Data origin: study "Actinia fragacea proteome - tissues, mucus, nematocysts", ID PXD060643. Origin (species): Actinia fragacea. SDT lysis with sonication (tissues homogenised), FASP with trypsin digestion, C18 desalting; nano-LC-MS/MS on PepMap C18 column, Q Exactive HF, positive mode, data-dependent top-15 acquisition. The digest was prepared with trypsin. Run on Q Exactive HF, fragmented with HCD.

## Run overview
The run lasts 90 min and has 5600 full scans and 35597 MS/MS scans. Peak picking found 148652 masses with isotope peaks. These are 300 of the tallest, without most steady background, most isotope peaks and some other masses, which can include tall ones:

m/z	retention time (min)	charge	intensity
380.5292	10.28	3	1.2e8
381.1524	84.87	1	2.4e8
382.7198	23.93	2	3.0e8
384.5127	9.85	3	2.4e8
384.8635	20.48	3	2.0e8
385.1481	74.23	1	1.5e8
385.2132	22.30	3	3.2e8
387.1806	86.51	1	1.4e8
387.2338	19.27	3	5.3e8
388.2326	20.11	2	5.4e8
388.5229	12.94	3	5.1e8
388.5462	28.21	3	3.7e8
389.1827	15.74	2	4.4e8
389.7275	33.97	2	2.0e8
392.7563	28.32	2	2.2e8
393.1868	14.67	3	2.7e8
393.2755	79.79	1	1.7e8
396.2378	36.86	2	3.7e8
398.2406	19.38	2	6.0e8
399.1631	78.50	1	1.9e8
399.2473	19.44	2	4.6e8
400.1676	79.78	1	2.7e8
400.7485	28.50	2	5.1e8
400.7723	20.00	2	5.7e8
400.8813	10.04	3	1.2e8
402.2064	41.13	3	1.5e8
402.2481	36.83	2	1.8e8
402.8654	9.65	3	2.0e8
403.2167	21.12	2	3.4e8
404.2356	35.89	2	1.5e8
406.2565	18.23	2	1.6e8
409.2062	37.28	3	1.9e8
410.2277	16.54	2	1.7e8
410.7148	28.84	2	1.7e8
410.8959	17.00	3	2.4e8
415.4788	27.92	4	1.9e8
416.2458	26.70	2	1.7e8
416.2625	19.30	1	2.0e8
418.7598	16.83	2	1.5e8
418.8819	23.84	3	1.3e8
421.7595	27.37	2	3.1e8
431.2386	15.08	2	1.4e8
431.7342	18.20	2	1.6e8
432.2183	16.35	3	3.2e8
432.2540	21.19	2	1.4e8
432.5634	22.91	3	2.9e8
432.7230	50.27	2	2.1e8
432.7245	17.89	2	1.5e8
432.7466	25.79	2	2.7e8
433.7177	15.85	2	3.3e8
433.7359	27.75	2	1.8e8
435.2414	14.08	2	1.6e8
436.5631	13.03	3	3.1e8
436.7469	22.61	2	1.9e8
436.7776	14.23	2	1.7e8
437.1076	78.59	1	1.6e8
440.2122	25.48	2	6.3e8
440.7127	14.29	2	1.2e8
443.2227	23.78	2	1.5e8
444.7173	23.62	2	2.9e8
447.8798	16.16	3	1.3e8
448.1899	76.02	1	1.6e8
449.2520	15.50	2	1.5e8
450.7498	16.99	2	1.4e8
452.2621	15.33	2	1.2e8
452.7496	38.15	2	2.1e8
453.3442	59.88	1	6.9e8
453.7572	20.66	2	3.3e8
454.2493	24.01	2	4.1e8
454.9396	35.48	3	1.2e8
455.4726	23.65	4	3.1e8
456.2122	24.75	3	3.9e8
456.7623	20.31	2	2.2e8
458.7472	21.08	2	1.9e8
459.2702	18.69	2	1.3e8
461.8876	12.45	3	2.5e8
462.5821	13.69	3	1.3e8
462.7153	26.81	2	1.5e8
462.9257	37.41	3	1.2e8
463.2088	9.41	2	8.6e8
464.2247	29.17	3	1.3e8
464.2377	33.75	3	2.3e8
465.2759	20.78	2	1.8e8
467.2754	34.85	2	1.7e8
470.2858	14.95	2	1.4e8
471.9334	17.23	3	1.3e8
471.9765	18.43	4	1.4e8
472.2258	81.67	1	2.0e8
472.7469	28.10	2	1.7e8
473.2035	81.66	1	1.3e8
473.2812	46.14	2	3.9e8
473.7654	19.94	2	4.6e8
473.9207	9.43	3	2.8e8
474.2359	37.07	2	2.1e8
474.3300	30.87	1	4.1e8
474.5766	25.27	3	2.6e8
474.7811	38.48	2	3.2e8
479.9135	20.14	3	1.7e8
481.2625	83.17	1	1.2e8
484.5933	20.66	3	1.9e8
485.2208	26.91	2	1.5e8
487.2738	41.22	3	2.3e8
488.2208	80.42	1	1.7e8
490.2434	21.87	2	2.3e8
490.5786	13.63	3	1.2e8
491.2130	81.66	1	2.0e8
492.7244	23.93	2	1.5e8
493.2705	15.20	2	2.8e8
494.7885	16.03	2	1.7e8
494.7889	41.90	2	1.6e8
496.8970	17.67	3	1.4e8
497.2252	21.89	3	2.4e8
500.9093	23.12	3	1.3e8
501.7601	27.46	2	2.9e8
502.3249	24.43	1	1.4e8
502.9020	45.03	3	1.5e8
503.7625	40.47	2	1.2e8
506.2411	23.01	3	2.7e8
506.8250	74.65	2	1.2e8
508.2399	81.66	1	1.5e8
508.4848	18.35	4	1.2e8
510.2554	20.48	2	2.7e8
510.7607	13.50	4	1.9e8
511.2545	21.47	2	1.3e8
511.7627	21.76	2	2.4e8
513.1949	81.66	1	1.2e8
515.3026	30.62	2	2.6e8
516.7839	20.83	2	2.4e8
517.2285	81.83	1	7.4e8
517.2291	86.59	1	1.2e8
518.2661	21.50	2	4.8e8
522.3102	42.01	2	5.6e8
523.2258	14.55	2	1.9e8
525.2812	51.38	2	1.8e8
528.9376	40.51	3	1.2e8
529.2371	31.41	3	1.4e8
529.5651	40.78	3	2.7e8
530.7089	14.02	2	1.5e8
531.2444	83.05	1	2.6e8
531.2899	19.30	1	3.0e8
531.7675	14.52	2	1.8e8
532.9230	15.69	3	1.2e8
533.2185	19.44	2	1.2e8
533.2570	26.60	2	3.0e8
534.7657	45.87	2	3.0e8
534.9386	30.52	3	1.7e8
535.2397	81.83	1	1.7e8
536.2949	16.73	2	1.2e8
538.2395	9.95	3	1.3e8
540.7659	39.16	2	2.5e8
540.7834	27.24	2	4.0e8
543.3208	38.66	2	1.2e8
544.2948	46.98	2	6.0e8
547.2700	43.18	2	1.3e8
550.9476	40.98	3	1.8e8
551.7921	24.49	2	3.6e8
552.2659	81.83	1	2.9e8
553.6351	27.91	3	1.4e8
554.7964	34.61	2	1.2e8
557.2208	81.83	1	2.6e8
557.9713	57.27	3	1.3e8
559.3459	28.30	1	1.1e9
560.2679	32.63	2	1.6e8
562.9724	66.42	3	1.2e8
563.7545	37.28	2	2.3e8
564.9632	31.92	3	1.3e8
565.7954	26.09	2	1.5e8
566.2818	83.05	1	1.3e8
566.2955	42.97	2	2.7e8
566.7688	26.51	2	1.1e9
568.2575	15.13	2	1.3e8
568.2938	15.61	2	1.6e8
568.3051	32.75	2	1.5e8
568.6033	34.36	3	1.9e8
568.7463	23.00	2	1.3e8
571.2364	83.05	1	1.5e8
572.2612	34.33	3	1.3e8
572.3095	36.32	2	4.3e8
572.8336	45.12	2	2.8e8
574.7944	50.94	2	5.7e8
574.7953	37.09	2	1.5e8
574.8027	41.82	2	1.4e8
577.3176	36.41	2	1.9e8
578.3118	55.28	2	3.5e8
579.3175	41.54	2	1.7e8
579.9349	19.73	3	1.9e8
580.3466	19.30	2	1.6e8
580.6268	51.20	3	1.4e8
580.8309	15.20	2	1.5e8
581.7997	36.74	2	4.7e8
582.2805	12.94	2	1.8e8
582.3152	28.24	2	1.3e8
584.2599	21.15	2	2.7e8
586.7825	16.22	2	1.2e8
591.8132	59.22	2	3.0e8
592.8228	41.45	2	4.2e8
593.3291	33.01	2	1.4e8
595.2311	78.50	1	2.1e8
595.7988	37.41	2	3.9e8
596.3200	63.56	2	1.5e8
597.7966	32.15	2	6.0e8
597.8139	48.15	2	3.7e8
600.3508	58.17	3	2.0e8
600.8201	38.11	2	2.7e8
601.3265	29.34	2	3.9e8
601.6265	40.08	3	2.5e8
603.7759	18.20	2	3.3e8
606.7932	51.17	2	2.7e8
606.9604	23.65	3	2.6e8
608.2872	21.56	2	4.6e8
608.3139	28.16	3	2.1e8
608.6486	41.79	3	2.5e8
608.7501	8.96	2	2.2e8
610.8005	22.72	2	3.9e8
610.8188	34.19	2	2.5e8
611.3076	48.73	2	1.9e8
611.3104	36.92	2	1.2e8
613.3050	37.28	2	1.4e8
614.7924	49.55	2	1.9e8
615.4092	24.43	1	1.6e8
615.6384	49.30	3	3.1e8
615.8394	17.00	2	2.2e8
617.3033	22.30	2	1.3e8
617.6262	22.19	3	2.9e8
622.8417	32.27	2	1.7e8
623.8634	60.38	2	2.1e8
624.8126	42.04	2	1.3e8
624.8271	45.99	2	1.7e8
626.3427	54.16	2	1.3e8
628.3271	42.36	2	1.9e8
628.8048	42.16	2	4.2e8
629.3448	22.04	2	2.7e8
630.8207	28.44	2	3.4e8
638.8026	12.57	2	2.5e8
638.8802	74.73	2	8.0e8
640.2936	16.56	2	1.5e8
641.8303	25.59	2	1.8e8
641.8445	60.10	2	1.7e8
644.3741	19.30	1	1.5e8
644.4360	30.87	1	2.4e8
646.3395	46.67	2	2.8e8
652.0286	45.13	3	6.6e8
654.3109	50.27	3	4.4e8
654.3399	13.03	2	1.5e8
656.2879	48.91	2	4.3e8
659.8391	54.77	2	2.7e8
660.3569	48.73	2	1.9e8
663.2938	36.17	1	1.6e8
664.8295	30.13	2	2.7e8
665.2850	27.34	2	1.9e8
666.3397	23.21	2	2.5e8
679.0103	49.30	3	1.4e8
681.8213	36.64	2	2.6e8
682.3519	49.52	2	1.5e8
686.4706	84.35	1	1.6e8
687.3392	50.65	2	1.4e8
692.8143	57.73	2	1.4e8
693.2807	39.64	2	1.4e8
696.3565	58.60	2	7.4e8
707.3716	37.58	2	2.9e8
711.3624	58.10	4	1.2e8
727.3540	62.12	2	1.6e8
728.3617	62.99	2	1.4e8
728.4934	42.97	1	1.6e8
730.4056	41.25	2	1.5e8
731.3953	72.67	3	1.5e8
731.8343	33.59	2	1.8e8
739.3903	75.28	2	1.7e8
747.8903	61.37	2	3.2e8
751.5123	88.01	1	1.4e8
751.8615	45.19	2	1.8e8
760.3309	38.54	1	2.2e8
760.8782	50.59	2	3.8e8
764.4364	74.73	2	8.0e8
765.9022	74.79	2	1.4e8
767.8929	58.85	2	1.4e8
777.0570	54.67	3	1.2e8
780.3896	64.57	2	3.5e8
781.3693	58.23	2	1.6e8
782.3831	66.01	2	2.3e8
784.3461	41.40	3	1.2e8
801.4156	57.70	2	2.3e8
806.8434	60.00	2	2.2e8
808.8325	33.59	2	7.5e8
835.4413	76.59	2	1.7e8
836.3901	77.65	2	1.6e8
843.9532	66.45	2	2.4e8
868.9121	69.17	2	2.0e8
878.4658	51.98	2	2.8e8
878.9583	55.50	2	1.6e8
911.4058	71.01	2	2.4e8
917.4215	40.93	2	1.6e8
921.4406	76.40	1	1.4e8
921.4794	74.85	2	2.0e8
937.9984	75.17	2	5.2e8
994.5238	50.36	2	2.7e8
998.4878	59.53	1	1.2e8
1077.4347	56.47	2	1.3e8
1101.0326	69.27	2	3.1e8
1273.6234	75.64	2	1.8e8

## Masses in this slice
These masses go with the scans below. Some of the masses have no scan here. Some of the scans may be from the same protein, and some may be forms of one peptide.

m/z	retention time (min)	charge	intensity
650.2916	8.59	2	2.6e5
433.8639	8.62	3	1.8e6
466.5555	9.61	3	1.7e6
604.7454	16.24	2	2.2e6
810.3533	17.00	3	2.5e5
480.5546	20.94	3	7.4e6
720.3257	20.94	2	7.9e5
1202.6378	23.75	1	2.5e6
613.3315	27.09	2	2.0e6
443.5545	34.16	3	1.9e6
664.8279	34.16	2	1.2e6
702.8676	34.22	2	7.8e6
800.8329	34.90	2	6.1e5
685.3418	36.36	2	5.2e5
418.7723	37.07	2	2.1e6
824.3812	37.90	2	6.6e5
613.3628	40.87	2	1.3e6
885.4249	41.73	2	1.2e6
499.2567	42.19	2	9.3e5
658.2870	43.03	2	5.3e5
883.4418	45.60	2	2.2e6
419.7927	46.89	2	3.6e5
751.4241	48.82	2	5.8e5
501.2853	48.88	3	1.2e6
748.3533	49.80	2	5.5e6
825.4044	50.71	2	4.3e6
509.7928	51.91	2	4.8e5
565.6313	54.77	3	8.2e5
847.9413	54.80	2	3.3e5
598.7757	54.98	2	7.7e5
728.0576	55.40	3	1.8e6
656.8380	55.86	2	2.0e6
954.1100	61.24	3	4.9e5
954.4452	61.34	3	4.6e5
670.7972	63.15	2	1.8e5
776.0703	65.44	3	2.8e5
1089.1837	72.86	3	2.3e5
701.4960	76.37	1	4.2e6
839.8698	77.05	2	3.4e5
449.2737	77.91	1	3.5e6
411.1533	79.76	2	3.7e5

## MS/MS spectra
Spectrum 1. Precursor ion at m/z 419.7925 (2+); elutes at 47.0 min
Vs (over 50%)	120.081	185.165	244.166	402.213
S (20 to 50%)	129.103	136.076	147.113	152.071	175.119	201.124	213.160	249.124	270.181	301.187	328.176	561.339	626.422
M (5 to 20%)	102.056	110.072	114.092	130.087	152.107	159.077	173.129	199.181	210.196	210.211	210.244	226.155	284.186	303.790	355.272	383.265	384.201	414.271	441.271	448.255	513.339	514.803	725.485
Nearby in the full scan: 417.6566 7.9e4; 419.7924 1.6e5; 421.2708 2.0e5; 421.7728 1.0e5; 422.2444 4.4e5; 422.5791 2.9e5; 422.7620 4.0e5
Best match: IVLVGLPK (prob. 99%)
Protein: Uncharacterized protein LOC116308013 (LOC116308013, A0A6P8J3J6, Actinia tenebrosa)
Explained peaks: 244.166 [y2]; 185.165 [a2]; 213.160 [b2]; 626.422 [y6]; 129.103 [y1-H2O]; 270.181 [internal LVG]; 147.113 [y1]; 414.271 [y4]; 226.155 [y2-H2O]; 513.339 [y5]; 130.087 [y1-NH3]; 725.485 [y7]; 383.265 [internal LVGL]

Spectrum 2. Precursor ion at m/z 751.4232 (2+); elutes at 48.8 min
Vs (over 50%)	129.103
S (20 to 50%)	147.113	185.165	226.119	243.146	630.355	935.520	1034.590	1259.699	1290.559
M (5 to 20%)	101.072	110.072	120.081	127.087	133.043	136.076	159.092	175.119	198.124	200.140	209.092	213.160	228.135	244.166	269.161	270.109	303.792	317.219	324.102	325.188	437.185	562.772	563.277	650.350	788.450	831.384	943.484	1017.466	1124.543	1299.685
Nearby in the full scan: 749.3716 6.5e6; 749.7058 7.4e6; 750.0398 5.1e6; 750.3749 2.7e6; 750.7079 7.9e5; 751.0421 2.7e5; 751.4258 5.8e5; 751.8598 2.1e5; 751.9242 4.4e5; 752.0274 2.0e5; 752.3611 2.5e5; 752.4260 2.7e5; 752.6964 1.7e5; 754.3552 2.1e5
Best match: KNPQVFGSVLDGLK (prob. 90%)
Protein: EH domain-containing protein 3-like (LOC116288121, A0A6P8H2U9, Actinia tenebrosa)
Explained peaks: 129.103 [y1-H2O]; 1259.699 [y12]; 226.119 [b2-NH3]; 935.520 [y9]; 1034.590 [y10]; 630.355 [y12++]; 147.113 [y1]; 243.146 [b2]; 325.188 [internal PQV]; 317.219 [y3]; 788.450 [y8]; 120.081 [imm. F]; 101.072 [imm. Q]

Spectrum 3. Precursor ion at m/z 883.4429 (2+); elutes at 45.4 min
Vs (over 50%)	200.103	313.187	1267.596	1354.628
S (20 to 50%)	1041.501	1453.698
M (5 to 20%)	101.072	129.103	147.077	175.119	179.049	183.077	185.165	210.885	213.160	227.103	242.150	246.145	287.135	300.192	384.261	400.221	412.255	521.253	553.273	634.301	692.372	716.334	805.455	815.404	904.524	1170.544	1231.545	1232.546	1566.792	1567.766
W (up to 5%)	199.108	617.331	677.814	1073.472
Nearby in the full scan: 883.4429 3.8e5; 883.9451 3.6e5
Best match: not identified

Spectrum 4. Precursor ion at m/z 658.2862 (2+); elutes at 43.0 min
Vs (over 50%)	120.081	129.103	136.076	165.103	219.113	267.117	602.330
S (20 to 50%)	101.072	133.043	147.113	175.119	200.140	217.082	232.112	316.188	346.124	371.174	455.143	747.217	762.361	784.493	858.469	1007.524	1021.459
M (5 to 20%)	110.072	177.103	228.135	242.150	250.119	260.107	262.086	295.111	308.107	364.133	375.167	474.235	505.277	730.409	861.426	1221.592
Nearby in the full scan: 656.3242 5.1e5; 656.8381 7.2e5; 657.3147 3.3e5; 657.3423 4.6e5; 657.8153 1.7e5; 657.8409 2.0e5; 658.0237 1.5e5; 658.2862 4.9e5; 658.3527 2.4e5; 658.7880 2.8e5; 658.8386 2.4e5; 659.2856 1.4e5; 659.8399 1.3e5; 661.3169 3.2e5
Best match: YMC(+57.02)VC(+57.02)PPNFK (prob. 99%)
Protein: Fibropellin-1-like isoform X1 (LOC116306791, A0A6P8IZ07, Actinia tenebrosa)
Explained peaks: 602.330 [y5]; 136.076 [imm. Y]; 120.081 [imm. F]; 267.117 [a2]; 129.103 [y1-H2O]; 762.361 [y6]; 133.043 [imm. C(cam)]; 1021.459 [y8]; 147.113 [y1]; 455.143 [b3]; 861.426 [y7]; 505.277 [y4]; 295.111 [b2]

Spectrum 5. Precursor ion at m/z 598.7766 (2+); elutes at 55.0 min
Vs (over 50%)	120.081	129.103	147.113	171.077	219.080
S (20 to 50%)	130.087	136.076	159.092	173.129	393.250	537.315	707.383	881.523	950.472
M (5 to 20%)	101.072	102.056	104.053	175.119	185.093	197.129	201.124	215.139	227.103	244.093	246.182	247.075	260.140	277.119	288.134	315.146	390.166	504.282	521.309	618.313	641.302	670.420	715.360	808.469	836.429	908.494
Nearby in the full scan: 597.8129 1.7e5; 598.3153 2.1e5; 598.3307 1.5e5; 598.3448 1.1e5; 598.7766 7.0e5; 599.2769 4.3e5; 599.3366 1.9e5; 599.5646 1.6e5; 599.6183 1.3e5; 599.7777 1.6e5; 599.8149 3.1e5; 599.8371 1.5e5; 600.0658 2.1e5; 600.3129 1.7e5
Best match: DMNEWQFVK (prob. 99%)
Protein: Uncharacterized protein LOC116290605 isoform X1 (LOC116290605, A0A6P8HLL6, Actinia tenebrosa)
Explained peaks: 219.080 [a2]; 120.081 [imm. F]; 129.103 [y1-H2O]; 147.113 [y1]; 707.383 [y5]; 130.087 [y1-NH3]; 950.472 [y7]; 393.250 [y3]; 159.092 [imm. W]; 244.093 [internal NE]; 246.182 [y2]; 315.146 [internal WQ]; 247.075 [b2]; 102.056 [imm. E]; 101.072 [imm. Q]; 104.053 [imm. M]; 521.309 [y4]; 836.429 [y6]; 504.282 [y4-NH3]

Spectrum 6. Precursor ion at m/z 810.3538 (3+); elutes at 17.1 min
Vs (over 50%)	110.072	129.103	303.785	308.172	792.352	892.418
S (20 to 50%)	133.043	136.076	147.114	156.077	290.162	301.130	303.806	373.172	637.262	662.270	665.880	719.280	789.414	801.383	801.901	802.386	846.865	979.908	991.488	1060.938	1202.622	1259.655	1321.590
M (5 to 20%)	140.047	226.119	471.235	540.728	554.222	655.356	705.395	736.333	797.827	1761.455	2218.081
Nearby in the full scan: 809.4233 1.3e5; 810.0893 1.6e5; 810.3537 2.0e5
Best match: GLHYHSC(+57.02)DHSQDVGVVC(+57.02)SNEK selected as M+1 (prob. 90%)
Protein: Uncharacterized protein LOC116290605 isoform X1 (LOC116290605, A0A6P8HLL6, Actinia tenebrosa)
Explained peaks: 110.072 [imm. H]; 308.172 [b3]; 129.103 [y1-H2O]; 892.418 [y8]; 1060.938 [y18++]; 846.865 [b15++]; 290.162 [b3-H2O]; 147.114 [y1]; 637.262 [y5]; 136.076 [imm. Y]; 719.280 [b12++]; 1321.590 [y12]; 991.488 [y9]; 133.043 [imm. C(cam)]; 301.130 [internal HY]; 373.172 [y3-NH3]; 736.333 [y6]; 554.222 [b9++]; 471.235 [b4]

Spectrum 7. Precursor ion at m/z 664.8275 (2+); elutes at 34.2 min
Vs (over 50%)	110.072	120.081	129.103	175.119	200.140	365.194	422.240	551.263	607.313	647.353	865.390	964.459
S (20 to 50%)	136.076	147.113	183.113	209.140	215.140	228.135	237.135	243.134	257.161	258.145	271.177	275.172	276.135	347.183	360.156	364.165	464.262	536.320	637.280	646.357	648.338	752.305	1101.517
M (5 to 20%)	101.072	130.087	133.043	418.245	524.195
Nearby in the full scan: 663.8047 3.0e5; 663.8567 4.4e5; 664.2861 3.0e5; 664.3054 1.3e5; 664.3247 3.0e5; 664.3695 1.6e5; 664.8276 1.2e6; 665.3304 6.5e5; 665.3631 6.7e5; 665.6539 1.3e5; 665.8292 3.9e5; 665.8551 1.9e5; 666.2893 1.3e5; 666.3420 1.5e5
Best match: NIHVLDLC(+57.02)C(+57.02)GK (prob. 99%)
Protein: mRNA (guanine-N(7))-methyltransferase (LOC116289651, A0A6P8HIP5, Actinia tenebrosa)
Explained peaks: 865.390 [y7]; 110.072 [imm. H]; 129.103 [y1-H2O]; 551.263 [y9++]; 365.194 [b3]; 200.140 [a2]; 964.459 [y8]; 228.135 [b2]; 147.113 [y1]; 1101.517 [y9]; 637.280 [y5]; 237.135 [internal HV]; 347.183 [b3-H2O]; 752.305 [y6]; 364.165 [y3]; 209.140 [internal HV-CO]; 464.262 [b4]; 133.043 [imm. C(cam)]; 524.195 [y4]; 130.087 [y1-NH3]

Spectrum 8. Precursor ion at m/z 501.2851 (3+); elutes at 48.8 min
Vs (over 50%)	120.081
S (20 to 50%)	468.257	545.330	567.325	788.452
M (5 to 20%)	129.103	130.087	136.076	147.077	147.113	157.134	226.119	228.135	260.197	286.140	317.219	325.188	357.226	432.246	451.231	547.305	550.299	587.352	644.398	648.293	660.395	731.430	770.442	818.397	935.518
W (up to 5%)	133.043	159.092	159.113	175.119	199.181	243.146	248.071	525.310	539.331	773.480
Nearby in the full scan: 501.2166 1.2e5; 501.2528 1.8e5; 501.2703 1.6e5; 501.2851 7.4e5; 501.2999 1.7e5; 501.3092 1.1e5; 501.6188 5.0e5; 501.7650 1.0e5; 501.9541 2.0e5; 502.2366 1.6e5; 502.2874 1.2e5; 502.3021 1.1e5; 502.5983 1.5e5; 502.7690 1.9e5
The same neutral mass as scan 2, in a different charge state and at about the same time. The peaks in common include that scan's b2, y1, y3, y8 and y9.
Best match: KNPQVFGSVLDGLK (prob. 99%)
Protein: EH domain-containing protein 3-like (LOC116288121, A0A6P8H2U9, Actinia tenebrosa)
Explained peaks: 120.081 [imm. F]; 788.452 [y8]; 567.325 [b5]; 545.330 [y5]; 468.257 [b4]; 317.219 [y3]; 129.103 [y1-H2O]; 226.119 [b2-NH3]; 550.299 [b5-NH3]; 147.113 [y1]; 228.135 [internal QV]; 432.246 [y4]; 325.188 [internal PQV]; 644.398 [y6]; 731.430 [y7]; 935.518 [y9]; 451.231 [b4-NH3]; 770.442 [y8-H2O]; 260.197 [y2]; 130.087 [y1-NH3]; 286.140 [internal LDG]; 159.113 [y3++]; 539.331 [a5]; 243.146 [b2]

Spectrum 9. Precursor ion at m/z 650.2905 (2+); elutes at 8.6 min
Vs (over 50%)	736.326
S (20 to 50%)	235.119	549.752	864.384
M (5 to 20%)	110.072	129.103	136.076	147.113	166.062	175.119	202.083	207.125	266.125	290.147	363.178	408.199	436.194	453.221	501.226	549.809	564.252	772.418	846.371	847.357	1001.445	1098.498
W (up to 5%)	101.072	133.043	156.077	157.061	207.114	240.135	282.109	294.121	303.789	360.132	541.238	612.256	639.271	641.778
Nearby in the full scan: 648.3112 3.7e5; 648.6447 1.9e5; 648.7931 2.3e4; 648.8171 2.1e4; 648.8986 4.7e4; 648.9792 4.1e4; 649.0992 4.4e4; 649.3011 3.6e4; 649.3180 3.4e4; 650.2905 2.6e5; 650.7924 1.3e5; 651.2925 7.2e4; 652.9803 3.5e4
Best match: SNPHQPGYEDR (prob. 99%)
Protein: LIM and SH3 domain protein Lasp-like (LOC116300074, A0A6P8IDY0, Actinia tenebrosa)
Explained peaks: 736.326 [y6]; 235.119 [internal PH]; 549.752 [y9++]; 864.384 [y7]; 363.178 [internal PHQ]; 175.119 [y1]; 564.252 [b5]; 1001.445 [y8]; 202.083 [b2]; 136.076 [imm. Y]; 110.072 [imm. H]; 1098.498 [y9]; 436.194 [b4]; 847.357 [y7-NH3]; 501.226 [y8++]; 290.147 [y2]; 207.125 [internal PH-CO]; 266.125 [internal HQ]; 846.371 [y7-H2O]; 408.199 [a4]; 639.271 [y5]; 641.778 [prec-NH3++]; 541.238 [y9-NH3++]; 282.109 [b3-NH3]; 101.072 [imm. Q]

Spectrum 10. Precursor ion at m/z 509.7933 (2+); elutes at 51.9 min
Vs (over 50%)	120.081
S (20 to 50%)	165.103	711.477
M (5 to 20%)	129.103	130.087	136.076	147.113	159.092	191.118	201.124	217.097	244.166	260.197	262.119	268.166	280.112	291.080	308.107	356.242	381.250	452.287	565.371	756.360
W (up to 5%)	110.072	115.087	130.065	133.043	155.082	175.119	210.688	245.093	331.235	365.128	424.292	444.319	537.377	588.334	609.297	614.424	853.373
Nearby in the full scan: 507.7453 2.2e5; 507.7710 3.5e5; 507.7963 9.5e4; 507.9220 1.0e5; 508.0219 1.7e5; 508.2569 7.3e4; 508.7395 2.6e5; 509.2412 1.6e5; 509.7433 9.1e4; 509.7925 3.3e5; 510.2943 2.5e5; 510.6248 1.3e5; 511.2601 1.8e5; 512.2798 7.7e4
Best match: FC(+57.02)PGLLALK (prob. 99%)
Protein: Transient receptor potential cation channel subfamily A member 1-like (LOC116295203, A0A6P8HTR2, Actinia tenebrosa)
Explained peaks: 120.081 [imm. F]; 711.477 [y7]; 452.287 [internal PGLLA]; 129.103 [y1-H2O]; 147.113 [y1]; 268.166 [internal PGL]; 308.107 [b2]; 130.087 [y1-NH3]; 381.250 [internal PGLL]; 565.371 [internal PGLLAL]; 280.112 [a2]; 260.197 [y2]; 356.242 [y7++]; 133.043 [imm. C(cam)]; 444.319 [y4]; 155.082 [internal PG]; 614.424 [y6]; 331.235 [y3]

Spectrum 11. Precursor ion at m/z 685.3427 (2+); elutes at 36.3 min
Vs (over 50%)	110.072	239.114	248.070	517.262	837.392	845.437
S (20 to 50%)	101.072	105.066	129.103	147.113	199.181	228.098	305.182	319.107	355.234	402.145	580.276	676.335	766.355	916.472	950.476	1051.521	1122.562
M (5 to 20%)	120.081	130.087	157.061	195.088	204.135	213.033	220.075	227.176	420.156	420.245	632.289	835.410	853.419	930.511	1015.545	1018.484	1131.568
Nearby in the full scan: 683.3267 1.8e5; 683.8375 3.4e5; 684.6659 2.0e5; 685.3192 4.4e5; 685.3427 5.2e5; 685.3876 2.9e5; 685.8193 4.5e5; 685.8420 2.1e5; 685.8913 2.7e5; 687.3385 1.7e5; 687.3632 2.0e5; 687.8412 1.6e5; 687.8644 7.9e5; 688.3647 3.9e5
Best match: HTLSWIDPDTGK (prob. 99%)
Protein: Succinate dehydrogenase [ubiquinone] flavoprotein subunit, mitochondrial (LOC116293155, A0A6P8HUS3, Actinia tenebrosa)
Explained peaks: 517.262 [y5]; 110.072 [imm. H]; 239.114 [b2]; 305.182 [y3]; 129.103 [y1-H2O]; 147.113 [y1]; 950.476 [b8]; 676.335 [prec-H2O++]; 204.135 [y2]; 853.419 [b7]; 1131.568 [y10]; 632.289 [y6]; 1018.484 [y9]; 835.410 [b7-H2O]; 130.087 [y1-NH3]

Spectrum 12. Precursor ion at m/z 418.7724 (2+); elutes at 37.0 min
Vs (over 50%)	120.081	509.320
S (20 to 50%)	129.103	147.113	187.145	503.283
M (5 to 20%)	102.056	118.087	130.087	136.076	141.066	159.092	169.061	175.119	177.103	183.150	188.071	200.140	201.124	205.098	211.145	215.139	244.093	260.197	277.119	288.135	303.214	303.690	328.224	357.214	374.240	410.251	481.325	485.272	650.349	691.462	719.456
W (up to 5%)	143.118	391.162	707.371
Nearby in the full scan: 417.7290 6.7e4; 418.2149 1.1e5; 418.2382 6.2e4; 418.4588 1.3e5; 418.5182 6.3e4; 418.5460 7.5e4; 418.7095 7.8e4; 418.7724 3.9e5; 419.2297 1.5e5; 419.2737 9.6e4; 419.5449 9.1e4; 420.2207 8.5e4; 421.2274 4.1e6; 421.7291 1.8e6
Best match: unassigned

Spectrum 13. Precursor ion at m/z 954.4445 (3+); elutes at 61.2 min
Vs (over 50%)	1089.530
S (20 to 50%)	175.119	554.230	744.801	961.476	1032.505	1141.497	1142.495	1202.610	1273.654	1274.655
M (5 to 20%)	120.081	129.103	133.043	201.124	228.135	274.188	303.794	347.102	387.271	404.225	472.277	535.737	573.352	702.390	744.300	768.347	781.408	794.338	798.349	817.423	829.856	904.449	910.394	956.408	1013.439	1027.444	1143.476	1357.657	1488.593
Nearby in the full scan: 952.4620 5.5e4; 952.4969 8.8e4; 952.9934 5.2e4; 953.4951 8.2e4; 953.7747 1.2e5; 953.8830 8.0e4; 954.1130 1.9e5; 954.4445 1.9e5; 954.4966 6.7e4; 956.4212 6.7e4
Best match: HSTNNPFSQGAC(+57.02)EGVALGAGSN(+0.98)EWIVR selected as M+2 (prob. 90%)
Protein: EH domain-containing protein 3-like (LOC116288121, A0A6P8H2U9, Actinia tenebrosa)
Explained peaks: 1089.530 [y10]; 961.476 [y8]; 554.230 [b5]; 1274.655 [y12 iso1]; 1273.654 [y12]; 1202.610 [y11]; 1142.495 [b11 iso1]; 1032.505 [y9]; 175.119 [y1]; 1141.497 [b11]; 744.801 [b14++ iso1]; 744.300 [b14++]; 904.449 [y7]; 798.349 [b7]; 702.390 [y5]; 347.102 [internal C(+57.02)EG]; 274.188 [y2]; 120.081 [imm. F]; 228.135 [internal GVA]; 1013.439 [b9]; 387.271 [y3]; 573.352 [y4]; 535.737 [b10++]; 133.043 [imm. C(cam)]; 817.423 [y6]

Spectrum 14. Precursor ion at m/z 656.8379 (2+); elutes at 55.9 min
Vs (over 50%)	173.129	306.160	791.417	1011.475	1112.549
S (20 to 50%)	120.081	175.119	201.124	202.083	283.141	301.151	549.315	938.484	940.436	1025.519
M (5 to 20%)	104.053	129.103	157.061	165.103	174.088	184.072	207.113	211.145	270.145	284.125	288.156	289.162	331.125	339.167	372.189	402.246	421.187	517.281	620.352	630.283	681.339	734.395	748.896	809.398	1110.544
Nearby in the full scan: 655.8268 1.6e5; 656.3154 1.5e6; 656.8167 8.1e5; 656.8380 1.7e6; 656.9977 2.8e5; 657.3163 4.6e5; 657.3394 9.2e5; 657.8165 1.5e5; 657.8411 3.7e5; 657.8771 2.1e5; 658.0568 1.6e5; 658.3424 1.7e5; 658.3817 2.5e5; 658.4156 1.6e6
Best match: SLSSFGNAFLNR (prob. 99%)
Protein: EH domain-containing protein 3-like (LOC116288121, A0A6P8H2U9, Actinia tenebrosa)
Explained peaks: 173.129 [a2]; 791.417 [y7]; 1112.549 [y10]; 201.124 [b2]; 120.081 [imm. F]; 938.484 [y8]; 1025.519 [y9]; 549.315 [y4]; 175.119 [y1]; 734.395 [y6]; 620.352 [y5]; 402.246 [y3]; 289.162 [y2]; 288.156 [b3]; 270.145 [b3-H2O]

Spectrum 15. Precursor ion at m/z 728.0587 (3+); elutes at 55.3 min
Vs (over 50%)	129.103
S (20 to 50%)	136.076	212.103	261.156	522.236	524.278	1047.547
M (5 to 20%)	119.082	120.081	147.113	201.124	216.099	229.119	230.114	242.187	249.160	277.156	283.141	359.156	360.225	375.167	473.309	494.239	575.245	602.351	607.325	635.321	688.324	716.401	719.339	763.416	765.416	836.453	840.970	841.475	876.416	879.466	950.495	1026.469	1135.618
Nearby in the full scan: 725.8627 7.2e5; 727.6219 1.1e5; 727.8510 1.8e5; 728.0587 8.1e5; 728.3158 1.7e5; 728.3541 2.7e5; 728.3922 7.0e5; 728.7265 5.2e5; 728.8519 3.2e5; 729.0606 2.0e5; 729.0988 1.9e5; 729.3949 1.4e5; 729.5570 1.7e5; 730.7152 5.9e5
Best match: LKPGGYFIGTTPNAYELVNK (prob. 99%)
Protein: mRNA (guanine-N(7))-methyltransferase (LOC116289651, A0A6P8HIP5, Actinia tenebrosa)
Explained peaks: 129.103 [y1-H2O]; 1047.547 [y9]; 524.278 [y9++]; 136.076 [imm. Y]; 261.156 [y2]; 212.103 [internal PN]; 522.236 [internal PGGYF]; 765.416 [y6]; 950.495 [y8]; 147.113 [y1]; 120.081 [imm. F]; 635.321 [internal PGGYFI]; 836.453 [y7]; 602.351 [y5]; 242.187 [b2]; 473.309 [y4]; 283.141 [internal PNA]; 375.167 [internal PGGY]; 360.225 [y3]; 763.416 [b7]; 575.245 [internal PNAYE]; 1135.618 [b11]

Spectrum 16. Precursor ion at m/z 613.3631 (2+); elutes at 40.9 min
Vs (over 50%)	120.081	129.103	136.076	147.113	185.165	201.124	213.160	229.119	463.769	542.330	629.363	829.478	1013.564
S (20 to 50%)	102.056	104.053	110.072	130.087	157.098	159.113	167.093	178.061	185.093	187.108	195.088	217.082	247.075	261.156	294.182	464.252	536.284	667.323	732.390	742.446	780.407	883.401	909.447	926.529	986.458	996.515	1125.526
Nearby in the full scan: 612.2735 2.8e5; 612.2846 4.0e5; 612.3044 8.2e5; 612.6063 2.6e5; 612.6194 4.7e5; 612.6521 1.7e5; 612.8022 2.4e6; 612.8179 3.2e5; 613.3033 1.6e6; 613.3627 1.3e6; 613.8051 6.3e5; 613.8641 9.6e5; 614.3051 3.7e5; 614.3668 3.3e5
Best match: LVSPSLSPNLAK (prob. 99%)
Protein: Uncharacterized protein LOC116290605 isoform X1 (LOC116290605, A0A6P8HLL6, Actinia tenebrosa)
Explained peaks: 185.165 [a2]; 201.124 [y2-NH3]; 129.103 [y1-H2O]; 213.160 [b2]; 147.113 [y1]; 542.330 [y5]; 829.478 [y8]; 629.363 [y6]; 463.769 [y9++]; 1013.564 [y10]; 926.529 [y9]; 130.087 [y1-NH3]; 742.446 [y7]

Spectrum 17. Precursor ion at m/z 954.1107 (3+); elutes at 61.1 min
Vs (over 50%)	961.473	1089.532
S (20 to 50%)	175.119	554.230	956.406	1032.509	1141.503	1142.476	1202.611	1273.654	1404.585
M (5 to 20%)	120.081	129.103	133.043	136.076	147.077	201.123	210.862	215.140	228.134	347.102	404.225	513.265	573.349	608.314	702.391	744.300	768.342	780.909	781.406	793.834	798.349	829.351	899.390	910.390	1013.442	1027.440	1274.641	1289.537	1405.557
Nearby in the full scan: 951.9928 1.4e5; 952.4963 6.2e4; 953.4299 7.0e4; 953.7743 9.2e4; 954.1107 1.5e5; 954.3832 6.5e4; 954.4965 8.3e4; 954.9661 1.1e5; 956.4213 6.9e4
Best match: HSTNNPFSQGAC(+57.02)EGVALGAGSN(+0.98)EWIVR selected as M+1 (prob. 90%)
Protein: EH domain-containing protein 3-like (LOC116288121, A0A6P8H2U9, Actinia tenebrosa)
Explained peaks: 1089.532 [y10]; 961.473 [y8]; 1273.654 [y12]; 1032.509 [y9]; 1202.611 [y11]; 175.119 [y1]; 554.230 [b5]; 1141.503 [b11]; 744.300 [b14++]; 798.349 [b7]; 347.102 [internal C(+57.02)EG]; 228.134 [internal GVA]; 702.391 [y5]; 793.834 [b15++]; 1013.442 [b9]; 120.081 [imm. F]; 133.043 [imm. C(cam)]; 573.349 [y4]; 829.351 [b16++]

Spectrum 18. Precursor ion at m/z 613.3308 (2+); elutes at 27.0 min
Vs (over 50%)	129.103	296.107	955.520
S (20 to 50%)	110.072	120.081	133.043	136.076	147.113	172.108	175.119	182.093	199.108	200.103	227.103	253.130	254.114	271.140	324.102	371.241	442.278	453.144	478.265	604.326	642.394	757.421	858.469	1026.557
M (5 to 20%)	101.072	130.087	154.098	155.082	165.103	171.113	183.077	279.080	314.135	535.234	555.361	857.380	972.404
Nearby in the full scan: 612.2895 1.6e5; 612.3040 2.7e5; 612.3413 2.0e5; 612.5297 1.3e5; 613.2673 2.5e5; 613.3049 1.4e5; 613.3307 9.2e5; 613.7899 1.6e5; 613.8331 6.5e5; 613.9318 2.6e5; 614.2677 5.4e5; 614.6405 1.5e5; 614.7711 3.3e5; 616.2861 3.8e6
Best match: QAAPTDSIAPVR (prob. 99%)
Protein: Uncharacterized protein LOC116290605 isoform X1 (LOC116290605, A0A6P8HLL6, Actinia tenebrosa)
Explained peaks: 955.520 [y9]; 200.103 [b2]; 642.394 [y6]; 271.140 [b3]; 182.093 [b2-H2O]; 199.108 [internal PT]; 175.119 [y1]; 1026.557 [y10]; 253.130 [b3-H2O]; 442.278 [y4]; 254.114 [b3-NH3]; 858.469 [y8]; 757.421 [y7]; 604.326 [prec-H2O++]; 172.108 [a2]; 478.265 [y9++]; 371.241 [y3]; 101.072 [a1]; 314.135 [internal PTD]; 171.113 [internal PT-CO]; 183.077 [b2-NH3]; 555.361 [y5]

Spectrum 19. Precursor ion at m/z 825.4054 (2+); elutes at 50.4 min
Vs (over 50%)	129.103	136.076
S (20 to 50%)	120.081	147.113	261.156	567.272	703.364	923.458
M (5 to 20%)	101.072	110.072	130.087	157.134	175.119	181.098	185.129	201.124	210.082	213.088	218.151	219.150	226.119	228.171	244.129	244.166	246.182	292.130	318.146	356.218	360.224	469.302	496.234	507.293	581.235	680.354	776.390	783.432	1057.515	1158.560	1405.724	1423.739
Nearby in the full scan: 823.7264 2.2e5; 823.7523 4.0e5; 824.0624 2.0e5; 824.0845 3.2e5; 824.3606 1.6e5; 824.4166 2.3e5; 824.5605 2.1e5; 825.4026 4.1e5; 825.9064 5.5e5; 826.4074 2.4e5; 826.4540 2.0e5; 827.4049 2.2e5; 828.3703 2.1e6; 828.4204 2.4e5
Best match: LSYQTNC(+57.02)YLFVNK (prob. 99%)
Protein: Uncharacterized protein LOC116290605 isoform X1 (LOC116290605, A0A6P8HLL6, Actinia tenebrosa)
Explained peaks: 129.103 [y1-H2O]; 136.076 [imm. Y]; 147.113 [y1]; 261.156 [y2]; 120.081 [imm. F]; 130.087 [y1-NH3]; 507.293 [y4]; 1158.560 [y9]; 101.072 [imm. Q]; 201.124 [b2]; 360.224 [y3]; 244.129 [y2-NH3]; 1057.515 [y8]

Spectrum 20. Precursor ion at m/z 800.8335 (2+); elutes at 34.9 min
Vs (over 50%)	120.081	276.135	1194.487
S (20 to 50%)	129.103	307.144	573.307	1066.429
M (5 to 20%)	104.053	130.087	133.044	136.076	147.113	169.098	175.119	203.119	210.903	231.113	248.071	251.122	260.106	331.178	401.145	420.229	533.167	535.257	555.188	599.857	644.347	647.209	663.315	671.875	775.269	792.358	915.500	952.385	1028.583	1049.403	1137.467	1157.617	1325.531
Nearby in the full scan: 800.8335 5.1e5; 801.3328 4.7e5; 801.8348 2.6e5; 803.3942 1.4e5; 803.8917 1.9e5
Best match: AGFMGANC(+57.02)EQDIC(+57.02)K (prob. 99%)
Protein: Fibropellin-1-like isoform X1 (LOC116306791, A0A6P8IZ07, Actinia tenebrosa)
Explained peaks: 120.081 [imm. F]; 1194.487 [y10]; 276.135 [b3]; 307.144 [y2]; 129.103 [y1-H2O]; 952.385 [y7]; 1137.467 [y9]; 104.053 [imm. M]; 535.257 [y4]; 420.229 [y3]; 147.113 [y1]; 1325.531 [y11]; 792.358 [y6]; 260.106 [internal MGA]; 663.315 [y5]; 133.044 [imm. C(cam)]; 130.087 [y1-NH3]; 533.167 [internal C(+57.02)EQD]; 1049.403 [y8-NH3]

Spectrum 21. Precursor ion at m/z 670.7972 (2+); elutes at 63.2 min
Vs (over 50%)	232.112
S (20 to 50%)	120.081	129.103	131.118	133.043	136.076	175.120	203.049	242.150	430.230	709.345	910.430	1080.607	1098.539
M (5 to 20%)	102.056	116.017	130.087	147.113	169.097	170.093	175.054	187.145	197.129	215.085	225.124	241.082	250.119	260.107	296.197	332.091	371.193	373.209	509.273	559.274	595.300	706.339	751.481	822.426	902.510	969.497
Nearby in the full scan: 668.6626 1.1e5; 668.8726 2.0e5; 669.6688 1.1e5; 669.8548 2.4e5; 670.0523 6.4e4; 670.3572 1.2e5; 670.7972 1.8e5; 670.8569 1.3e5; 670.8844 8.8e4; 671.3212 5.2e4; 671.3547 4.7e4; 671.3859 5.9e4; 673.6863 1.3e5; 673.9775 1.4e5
Best match: (+42.01)-C(+57.02)EVGFFEGPEK (prob. 99%)
Protein: S-adenosylmethionine decarboxylase proenzyme (LOC116300947, A0A6P8IGH4, Actinia tenebrosa)
Explained peaks: 203.049 [b1]; 120.081 [imm. F]; 910.430 [y8]; 430.230 [y4]; 129.103 [y1-H2O]; 133.043 [imm. C(cam)]; 332.091 [b2]; 147.113 [y1]; 175.054 [a1]; 130.087 [y1-NH3]; 706.339 [y6]; 373.209 [y3]; 559.274 [y5]; 102.056 [imm. E]

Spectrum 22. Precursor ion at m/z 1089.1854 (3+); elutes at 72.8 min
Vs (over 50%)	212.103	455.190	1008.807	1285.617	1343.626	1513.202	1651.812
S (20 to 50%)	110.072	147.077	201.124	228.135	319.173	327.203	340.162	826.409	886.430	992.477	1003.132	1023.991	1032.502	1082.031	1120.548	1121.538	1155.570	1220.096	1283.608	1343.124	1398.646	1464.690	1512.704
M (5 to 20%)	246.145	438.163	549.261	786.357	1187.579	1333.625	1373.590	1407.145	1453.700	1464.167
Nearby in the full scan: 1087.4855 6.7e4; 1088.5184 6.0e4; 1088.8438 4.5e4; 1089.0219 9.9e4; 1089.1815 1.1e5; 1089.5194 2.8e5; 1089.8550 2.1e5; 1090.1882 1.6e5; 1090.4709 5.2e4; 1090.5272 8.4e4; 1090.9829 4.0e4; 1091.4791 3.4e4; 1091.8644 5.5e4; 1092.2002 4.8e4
Best match: AGLPNQDMEFVQFHPTGIYGAGC(+57.02)LITEGSR (prob. 99%)
Protein: Succinate dehydrogenase [ubiquinone] flavoprotein subunit, mitochondrial (LOC116293155, A0A6P8HUS3, Actinia tenebrosa)
Explained peaks: 1651.812 [y16]; 1343.626 [y24++ iso1]; 212.103 [internal PN]; 1008.807 [y27+++]; 1513.202 [y27++ iso1]; 455.190 [internal PNQD]; 1285.617 [y23++]; 1283.608 [y12]; 826.409 [y16++]; 1120.548 [y11]; 340.162 [internal PNQ]; 1343.124 [y24++]; 1155.570 [y21++]; 110.072 [imm. H]; 1032.502 [y19++]; 1220.096 [y22++]; 1512.704 [y27++]; 228.135 [internal VQ]; 1023.991 [y19-NH3++]; 886.430 [y17-NH3++]; 992.477 [y9]; 1082.031 [y20++]; 319.173 [y3]; 1398.646 [y25-NH3++]; 1464.167 [y26++]; 1453.700 [y14]; 1407.145 [y25++]; 549.261 [y5]

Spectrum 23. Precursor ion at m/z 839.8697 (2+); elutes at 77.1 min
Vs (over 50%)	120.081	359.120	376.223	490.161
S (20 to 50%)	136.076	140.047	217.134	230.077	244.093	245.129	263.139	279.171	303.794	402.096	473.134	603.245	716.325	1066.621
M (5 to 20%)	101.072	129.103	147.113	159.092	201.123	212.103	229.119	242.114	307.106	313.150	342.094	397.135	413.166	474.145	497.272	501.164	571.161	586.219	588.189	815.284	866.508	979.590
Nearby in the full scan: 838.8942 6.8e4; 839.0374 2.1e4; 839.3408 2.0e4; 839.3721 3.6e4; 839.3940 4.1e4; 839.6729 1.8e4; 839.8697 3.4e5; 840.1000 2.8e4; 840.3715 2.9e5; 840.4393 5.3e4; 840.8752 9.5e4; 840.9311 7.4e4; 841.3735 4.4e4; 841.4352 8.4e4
Best match: DNEMLINEDDNPFL (prob. 99%)
Protein: Uncharacterized protein LOC116290605 isoform X1 (LOC116290605, A0A6P8HLL6, Actinia tenebrosa)
Explained peaks: 359.120 [b3]; 376.223 [y3]; 120.081 [imm. F]; 490.161 [b4]; 217.134 [internal PF-CO]; 603.245 [b5]; 245.129 [internal PF]; 230.077 [b2]; 279.171 [y2]; 473.134 [b4-NH3]; 716.325 [b6]; 244.093 [internal NE]; 474.145 [internal NEDD]; 586.219 [b5-NH3]; 212.103 [internal NP]; 342.094 [b3-NH3]

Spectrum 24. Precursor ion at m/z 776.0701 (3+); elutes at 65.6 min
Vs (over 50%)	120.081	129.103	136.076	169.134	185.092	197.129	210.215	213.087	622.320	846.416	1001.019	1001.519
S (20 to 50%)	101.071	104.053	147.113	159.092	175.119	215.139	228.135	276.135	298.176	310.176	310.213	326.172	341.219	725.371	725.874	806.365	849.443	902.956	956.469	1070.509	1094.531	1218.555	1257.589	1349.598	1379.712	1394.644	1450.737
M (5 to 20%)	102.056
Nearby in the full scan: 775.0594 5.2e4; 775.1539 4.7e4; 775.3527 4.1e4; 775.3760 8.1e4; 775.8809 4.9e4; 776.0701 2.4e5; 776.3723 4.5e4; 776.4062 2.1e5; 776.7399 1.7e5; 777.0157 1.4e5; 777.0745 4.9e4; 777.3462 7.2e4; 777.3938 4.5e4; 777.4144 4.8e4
Best match: DPIPVLPTVHYNMGGIPTNYK (prob. 99%)
Protein: Succinate dehydrogenase [ubiquinone] flavoprotein subunit, mitochondrial (LOC116293155, A0A6P8HUS3, Actinia tenebrosa)
Explained peaks: 213.087 [b2]; 197.129 [internal PV]; 622.320 [y5]; 1001.519 [y18++ iso1]; 846.416 [y15++]; 169.134 [internal PV-CO]; 1001.019 [y18++]; 136.076 [imm. Y]; 185.092 [a2]; 129.103 [y1-H2O]; 902.956 [y16++]; 326.172 [b3]; 147.113 [y1]; 310.213 [internal IPV]; 104.053 [imm. M]; 1094.531 [y10]; 1394.644 [y12]; 1257.589 [y11]; 849.443 [y8]; 310.176 [y2]; 228.135 [internal GGI]; 298.176 [a3]

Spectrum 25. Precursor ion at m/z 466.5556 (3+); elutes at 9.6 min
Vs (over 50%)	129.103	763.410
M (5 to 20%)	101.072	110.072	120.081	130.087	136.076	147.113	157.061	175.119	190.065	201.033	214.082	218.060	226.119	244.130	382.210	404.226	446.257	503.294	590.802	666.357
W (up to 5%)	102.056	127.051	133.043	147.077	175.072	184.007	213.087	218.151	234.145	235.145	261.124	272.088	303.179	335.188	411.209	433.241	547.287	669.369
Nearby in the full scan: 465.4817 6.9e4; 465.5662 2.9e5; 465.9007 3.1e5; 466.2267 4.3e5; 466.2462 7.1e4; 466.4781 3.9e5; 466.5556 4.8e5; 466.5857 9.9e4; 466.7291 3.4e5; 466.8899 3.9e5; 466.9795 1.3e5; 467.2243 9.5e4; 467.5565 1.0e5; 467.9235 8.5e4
Best match: unknown

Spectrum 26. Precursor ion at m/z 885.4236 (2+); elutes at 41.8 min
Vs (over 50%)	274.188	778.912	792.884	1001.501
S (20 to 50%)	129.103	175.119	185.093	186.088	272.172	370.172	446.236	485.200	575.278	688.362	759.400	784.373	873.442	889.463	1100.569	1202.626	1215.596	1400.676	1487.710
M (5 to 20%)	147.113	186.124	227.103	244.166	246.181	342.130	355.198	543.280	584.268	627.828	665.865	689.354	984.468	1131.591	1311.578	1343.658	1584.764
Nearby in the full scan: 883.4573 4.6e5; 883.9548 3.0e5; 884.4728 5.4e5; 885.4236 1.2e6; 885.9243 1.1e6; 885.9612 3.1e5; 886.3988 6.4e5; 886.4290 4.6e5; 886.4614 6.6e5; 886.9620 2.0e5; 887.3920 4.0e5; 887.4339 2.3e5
Best match: ANPSGQDVQNALEGDVR (prob. 99%)
Protein: Uncharacterized protein LOC116290605 isoform X1 (LOC116290605, A0A6P8HLL6, Actinia tenebrosa)
Explained peaks: 792.884 [y15++]; 274.188 [y2]; 1001.501 [y9]; 1215.596 [y11]; 873.442 [y8]; 1400.676 [y13]; 1100.569 [y10]; 575.278 [y5]; 370.172 [b4]; 485.200 [internal PSGQD]; 688.362 [y6]; 446.236 [y4]; 759.400 [y7]; 784.373 [y15-NH3++]; 186.088 [b2]; 175.119 [y1]; 185.093 [internal PS]; 1487.710 [y14]; 1584.764 [y15]; 1343.658 [y12]; 584.268 [internal PSGQDV]; 984.468 [y9-NH3]

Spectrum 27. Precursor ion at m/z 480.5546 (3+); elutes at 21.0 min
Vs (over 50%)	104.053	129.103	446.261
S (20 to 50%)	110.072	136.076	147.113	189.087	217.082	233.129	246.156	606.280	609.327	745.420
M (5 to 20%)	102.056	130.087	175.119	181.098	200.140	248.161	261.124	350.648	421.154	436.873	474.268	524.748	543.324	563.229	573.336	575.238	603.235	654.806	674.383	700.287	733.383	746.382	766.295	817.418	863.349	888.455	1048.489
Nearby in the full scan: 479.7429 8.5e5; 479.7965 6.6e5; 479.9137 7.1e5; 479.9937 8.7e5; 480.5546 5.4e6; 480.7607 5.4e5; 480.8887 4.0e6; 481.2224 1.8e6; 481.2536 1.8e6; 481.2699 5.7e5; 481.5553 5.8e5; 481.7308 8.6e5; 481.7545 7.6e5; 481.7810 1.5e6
Best match: MPYC(+57.02)AAHYPTTK (prob. 99%)
Protein: LIM and SH3 domain protein Lasp-like (LOC116300074, A0A6P8IDY0, Actinia tenebrosa)
Explained peaks: 104.053 [imm. M]; 129.103 [y1-H2O]; 446.261 [y4]; 233.129 [internal PY-CO]; 136.076 [imm. Y]; 110.072 [imm. H]; 147.113 [y1]; 609.327 [y5]; 606.280 [y10++]; 130.087 [y1-NH3]; 261.124 [internal PY]; 1048.489 [y9]; 524.748 [y9++]; 248.161 [y2]; 436.873 [y11+++]; 888.455 [y8]; 700.287 [internal PYC(+57.02)AAH]; 654.806 [y11++]; 746.382 [y6]; 563.229 [internal PYC(+57.02)AA]; 421.154 [internal PYC(+57.02)]; 817.418 [y7]

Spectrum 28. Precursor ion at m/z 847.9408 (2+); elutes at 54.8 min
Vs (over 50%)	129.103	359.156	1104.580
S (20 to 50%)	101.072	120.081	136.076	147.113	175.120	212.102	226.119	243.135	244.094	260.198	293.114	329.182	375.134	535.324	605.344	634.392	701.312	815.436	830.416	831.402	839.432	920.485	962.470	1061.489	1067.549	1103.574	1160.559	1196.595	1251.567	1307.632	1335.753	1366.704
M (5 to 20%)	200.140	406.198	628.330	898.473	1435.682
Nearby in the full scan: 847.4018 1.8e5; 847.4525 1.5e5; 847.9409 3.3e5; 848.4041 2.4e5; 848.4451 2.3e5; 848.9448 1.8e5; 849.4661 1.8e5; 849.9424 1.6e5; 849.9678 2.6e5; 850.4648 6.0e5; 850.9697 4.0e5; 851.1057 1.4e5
Best match: KAEGLEFGNDVFQIK (prob. 99%)
Protein: mRNA (guanine-N(7))-methyltransferase (LOC116289651, A0A6P8HIP5, Actinia tenebrosa)
Explained peaks: 129.103 [y1-H2O]; 120.081 [imm. F]; 1067.549 [y9]; 260.198 [y2]; 147.113 [y1]; 1061.489 [b10]; 920.485 [y8]; 1196.595 [y10]; 1160.559 [b11]; 1307.632 [b12]; 535.324 [y4]; 329.182 [b3]; 839.432 [prec-NH3++]; 101.072 [imm. Q]; 1366.704 [y12]; 634.392 [y5]; 200.140 [b2]; 1435.682 [b13]; 628.330 [b6]

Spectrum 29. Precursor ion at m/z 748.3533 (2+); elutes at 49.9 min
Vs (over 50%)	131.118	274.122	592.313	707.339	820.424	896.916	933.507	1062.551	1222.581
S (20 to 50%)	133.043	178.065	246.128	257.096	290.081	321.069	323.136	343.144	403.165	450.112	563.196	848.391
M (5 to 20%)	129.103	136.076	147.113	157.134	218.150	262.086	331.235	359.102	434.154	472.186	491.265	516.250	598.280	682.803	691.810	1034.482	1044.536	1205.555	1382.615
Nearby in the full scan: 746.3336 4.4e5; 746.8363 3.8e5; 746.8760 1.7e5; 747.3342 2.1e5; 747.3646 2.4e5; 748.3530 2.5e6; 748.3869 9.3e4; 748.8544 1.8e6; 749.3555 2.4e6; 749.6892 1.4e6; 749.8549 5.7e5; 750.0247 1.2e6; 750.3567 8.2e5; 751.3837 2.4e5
Best match: IC(+57.02)C(+57.02)ELLDTC(+57.02)LAK (prob. 99%)
Protein: Protein phosphatase 1B-like (LOC116297018, A0A6P8HZY8, Actinia tenebrosa)
Explained peaks: 1222.581 [y10]; 820.424 [y7]; 274.122 [b2]; 933.507 [y8]; 707.339 [y6]; 1062.551 [y9]; 592.313 [y5]; 450.112 [internal C(+57.02)C(+57.02)E]; 563.196 [b4]; 133.043 [imm. C(cam)]; 246.128 [a2]; 321.069 [internal C(+57.02)C(+57.02)]; 290.081 [internal C(+57.02)E]; 403.165 [internal C(+57.02)EL]; 491.265 [y4]; 218.150 [y2]; 691.810 [y11++]; 147.113 [y1]; 434.154 [b3]; 1382.615 [y11]; 129.103 [y1-H2O]; 1044.536 [y9-H2O]; 331.235 [y3]; 262.086 [internal TC(+57.02)]; 682.803 [y11-H2O++]; 1205.555 [y10-NH3]; 516.250 [internal C(+57.02)ELL]

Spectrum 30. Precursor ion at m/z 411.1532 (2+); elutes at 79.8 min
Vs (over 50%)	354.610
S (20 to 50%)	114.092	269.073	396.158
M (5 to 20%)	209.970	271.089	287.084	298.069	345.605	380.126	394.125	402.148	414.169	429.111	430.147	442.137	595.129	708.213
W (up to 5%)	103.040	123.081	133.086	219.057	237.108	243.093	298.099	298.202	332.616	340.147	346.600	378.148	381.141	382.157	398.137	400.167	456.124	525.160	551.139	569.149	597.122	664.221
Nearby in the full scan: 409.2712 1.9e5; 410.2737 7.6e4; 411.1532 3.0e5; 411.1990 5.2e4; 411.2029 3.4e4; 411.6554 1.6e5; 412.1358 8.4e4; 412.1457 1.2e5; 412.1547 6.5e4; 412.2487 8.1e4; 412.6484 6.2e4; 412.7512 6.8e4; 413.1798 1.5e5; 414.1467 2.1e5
Best match: no reliable match

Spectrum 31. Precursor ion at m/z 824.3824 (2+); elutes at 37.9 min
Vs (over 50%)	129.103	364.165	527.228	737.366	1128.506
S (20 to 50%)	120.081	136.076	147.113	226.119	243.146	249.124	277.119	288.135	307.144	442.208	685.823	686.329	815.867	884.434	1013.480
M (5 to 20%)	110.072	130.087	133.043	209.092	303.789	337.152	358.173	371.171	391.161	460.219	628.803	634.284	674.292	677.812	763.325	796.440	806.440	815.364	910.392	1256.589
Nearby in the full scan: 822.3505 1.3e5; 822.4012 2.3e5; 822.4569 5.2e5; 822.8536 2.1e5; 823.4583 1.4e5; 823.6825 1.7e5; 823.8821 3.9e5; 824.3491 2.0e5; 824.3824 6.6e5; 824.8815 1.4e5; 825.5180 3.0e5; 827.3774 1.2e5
Best match: FENKDEFPLYGC(+57.02)K selected as M+1 (prob. 99%)
Protein: mRNA (guanine-N(7))-methyltransferase (LOC116289651, A0A6P8HIP5, Actinia tenebrosa)
Explained peaks: 737.366 [y6]; 364.165 [y3]; 129.103 [y1-H2O]; 1128.506 [y9]; 527.228 [y4]; 120.081 [imm. F]; 277.119 [b2]; 307.144 [y2]; 884.434 [y7]; 249.124 [a2]; 136.076 [imm. Y]; 147.113 [y1]; 815.867 [prec-NH3++ iso1]; 1013.480 [y8]; 243.146 [internal NK]; 686.329 [y11++ iso1]; 685.823 [y11++]; 910.392 [b7]; 133.043 [imm. C(cam)]; 634.284 [b5]; 1256.589 [y10]; 130.087 [y1-NH3]; 391.161 [b3]; 628.803 [y10++]; 358.173 [internal NKD]; 763.325 [b6]; 815.364 [prec-NH3++]

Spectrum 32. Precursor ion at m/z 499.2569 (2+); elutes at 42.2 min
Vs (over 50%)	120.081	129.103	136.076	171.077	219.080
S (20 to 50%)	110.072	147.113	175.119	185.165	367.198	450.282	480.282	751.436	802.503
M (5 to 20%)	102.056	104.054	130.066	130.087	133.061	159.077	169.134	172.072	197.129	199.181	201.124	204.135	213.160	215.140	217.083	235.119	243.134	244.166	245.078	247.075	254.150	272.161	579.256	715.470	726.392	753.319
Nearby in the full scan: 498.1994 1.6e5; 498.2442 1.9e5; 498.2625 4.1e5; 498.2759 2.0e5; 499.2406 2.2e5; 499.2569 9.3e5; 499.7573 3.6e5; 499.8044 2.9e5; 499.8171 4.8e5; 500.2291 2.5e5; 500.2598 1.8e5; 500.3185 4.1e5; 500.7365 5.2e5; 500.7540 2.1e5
Best match: DMGTIIYGK (prob. 99%)
Protein: Eukaryotic peptide chain release factor GTP-binding subunit ERF3A-like (LOC116298033, A0A6P8I442, Actinia tenebrosa)
Explained peaks: 219.080 [a2]; 129.103 [y1-H2O]; 136.076 [imm. Y]; 367.198 [y3]; 147.113 [y1]; 751.436 [y7]; 480.282 [y4]; 130.087 [y1-NH3]; 204.135 [y2]; 254.150 [internal GTI-H2O]; 104.054 [imm. M]; 272.161 [internal GTI]; 247.075 [b2]

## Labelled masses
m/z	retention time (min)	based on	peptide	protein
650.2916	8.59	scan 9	SNPHQPGYEDR	LIM and SH3 domain protein Lasp-like (A0A6P8IDY0)
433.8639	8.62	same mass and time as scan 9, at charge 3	SNPHQPGYEDR	LIM and SH3 domain protein Lasp-like (A0A6P8IDY0)
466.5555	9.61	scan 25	no label	-
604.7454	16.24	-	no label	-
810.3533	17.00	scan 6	GLHYHSC(+57.02)DHSQDVGVVC(+57.02)SNEK selected as M+1	Uncharacterized protein LOC116290605 isoform X1 (A0A6P8HLL6)
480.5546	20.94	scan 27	MPYC(+57.02)AAHYPTTK	LIM and SH3 domain protein Lasp-like (A0A6P8IDY0)
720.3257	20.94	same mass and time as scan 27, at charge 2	MPYC(+57.02)AAHYPTTK	LIM and SH3 domain protein Lasp-like (A0A6P8IDY0)
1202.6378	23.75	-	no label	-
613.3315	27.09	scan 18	QAAPTDSIAPVR	Uncharacterized protein LOC116290605 isoform X1 (A0A6P8HLL6)
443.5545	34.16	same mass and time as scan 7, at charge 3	NIHVLDLC(+57.02)C(+57.02)GK	mRNA (guanine-N(7))-methyltransferase (A0A6P8HIP5)
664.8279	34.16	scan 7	NIHVLDLC(+57.02)C(+57.02)GK	mRNA (guanine-N(7))-methyltransferase (A0A6P8HIP5)
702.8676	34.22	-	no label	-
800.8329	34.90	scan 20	AGFMGANC(+57.02)EQDIC(+57.02)K	Fibropellin-1-like isoform X1 (A0A6P8IZ07)
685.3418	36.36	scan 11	HTLSWIDPDTGK	Succinate dehydrogenase [ubiquinone] flavoprotein subunit, mitochondrial (A0A6P8HUS3)
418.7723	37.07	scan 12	no label	-
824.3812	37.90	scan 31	FENKDEFPLYGC(+57.02)K selected as M+1	mRNA (guanine-N(7))-methyltransferase (A0A6P8HIP5)
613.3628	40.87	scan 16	LVSPSLSPNLAK	Uncharacterized protein LOC116290605 isoform X1 (A0A6P8HLL6)
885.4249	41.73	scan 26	ANPSGQDVQNALEGDVR	Uncharacterized protein LOC116290605 isoform X1 (A0A6P8HLL6)
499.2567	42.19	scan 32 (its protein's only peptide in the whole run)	DMGTIIYGK	Eukaryotic peptide chain release factor GTP-binding subunit ERF3A-like (A0A6P8I442) (rests on one peptide)
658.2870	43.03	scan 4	YMC(+57.02)VC(+57.02)PPNFK	Fibropellin-1-like isoform X1 (A0A6P8IZ07)
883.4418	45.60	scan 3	no label	-
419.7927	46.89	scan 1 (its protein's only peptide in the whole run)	IVLVGLPK	Uncharacterized protein LOC116308013 (A0A6P8J3J6) (rests on one peptide)
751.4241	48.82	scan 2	KNPQVFGSVLDGLK	EH domain-containing protein 3-like (A0A6P8H2U9)
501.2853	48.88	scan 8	KNPQVFGSVLDGLK	EH domain-containing protein 3-like (A0A6P8H2U9)
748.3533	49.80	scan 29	IC(+57.02)C(+57.02)ELLDTC(+57.02)LAK	Protein phosphatase 1B-like (A0A6P8HZY8)
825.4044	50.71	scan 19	LSYQTNC(+57.02)YLFVNK	Uncharacterized protein LOC116290605 isoform X1 (A0A6P8HLL6)
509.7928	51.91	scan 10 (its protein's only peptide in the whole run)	FC(+57.02)PGLLALK	Transient receptor potential cation channel subfamily A member 1-like (A0A6P8HTR2) (rests on one peptide)
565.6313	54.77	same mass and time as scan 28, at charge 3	KAEGLEFGNDVFQIK	mRNA (guanine-N(7))-methyltransferase (A0A6P8HIP5)
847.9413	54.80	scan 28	KAEGLEFGNDVFQIK	mRNA (guanine-N(7))-methyltransferase (A0A6P8HIP5)
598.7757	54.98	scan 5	DMNEWQFVK	Uncharacterized protein LOC116290605 isoform X1 (A0A6P8HLL6)
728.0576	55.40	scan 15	LKPGGYFIGTTPNAYELVNK	mRNA (guanine-N(7))-methyltransferase (A0A6P8HIP5)
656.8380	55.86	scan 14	SLSSFGNAFLNR	EH domain-containing protein 3-like (A0A6P8H2U9)
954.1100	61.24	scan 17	HSTNNPFSQGAC(+57.02)EGVALGAGSN(+0.98)EWIVR selected as M+1	EH domain-containing protein 3-like (A0A6P8H2U9)
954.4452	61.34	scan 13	HSTNNPFSQGAC(+57.02)EGVALGAGSN(+0.98)EWIVR selected as M+2	EH domain-containing protein 3-like (A0A6P8H2U9)
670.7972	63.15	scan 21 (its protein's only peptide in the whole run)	(+42.01)-C(+57.02)EVGFFEGPEK	S-adenosylmethionine decarboxylase proenzyme (A0A6P8IGH4) (rests on one peptide)
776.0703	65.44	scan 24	DPIPVLPTVHYNMGGIPTNYK	Succinate dehydrogenase [ubiquinone] flavoprotein subunit, mitochondrial (A0A6P8HUS3)
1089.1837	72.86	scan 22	AGLPNQDMEFVQFHPTGIYGAGC(+57.02)LITEGSR	Succinate dehydrogenase [ubiquinone] flavoprotein subunit, mitochondrial (A0A6P8HUS3)
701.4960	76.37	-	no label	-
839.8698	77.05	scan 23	DNEMLINEDDNPFL	Uncharacterized protein LOC116290605 isoform X1 (A0A6P8HLL6)
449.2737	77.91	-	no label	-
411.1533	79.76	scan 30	no label	-

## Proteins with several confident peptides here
- Scans 2, 8, 13, 14 and 17: 3 peptides of EH domain-containing protein 3-like (LOC116288121, A0A6P8H2U9, Actinia tenebrosa). These scans cover residues 13-26, 124-135 and 419-445 of its 545 residues.
- Scans 4 and 20: 2 peptides of Fibropellin-1-like isoform X1 (LOC116306791, A0A6P8IZ07, Actinia tenebrosa). These scans cover residues 278-287 and 408-421 of its 1157 residues.
- Scans 5, 6, 16, 18, 19, 23 and 26: 7 peptides of Uncharacterized protein LOC116290605 isoform X1 (LOC116290605, A0A6P8HLL6, Actinia tenebrosa). These scans cover residues 222-233, 688-704, 1107-1119, 1144-1152, 1435-1446, 1848-1868 and 2094-2107 of its 2107 residues.
- Scans 7, 15, 28 and 31: 4 peptides of mRNA (guanine-N(7))-methyltransferase (LOC116289651, A0A6P8HIP5, Actinia tenebrosa). These scans cover residues 127-137, 241-260 and 263-290 of its 548 residues.
- Scans 9 and 27: 2 peptides of LIM and SH3 domain protein Lasp-like (LOC116300074, A0A6P8IDY0, Actinia tenebrosa). These scans cover residues 50-61 and 145-155 of its 240 residues.
- Scans 11, 22 and 24: 3 peptides of Succinate dehydrogenase [ubiquinone] flavoprotein subunit, mitochondrial (LOC116293155, A0A6P8HUS3, Actinia tenebrosa). These scans cover residues 283-312, 398-418 and 625-636 of its 664 residues.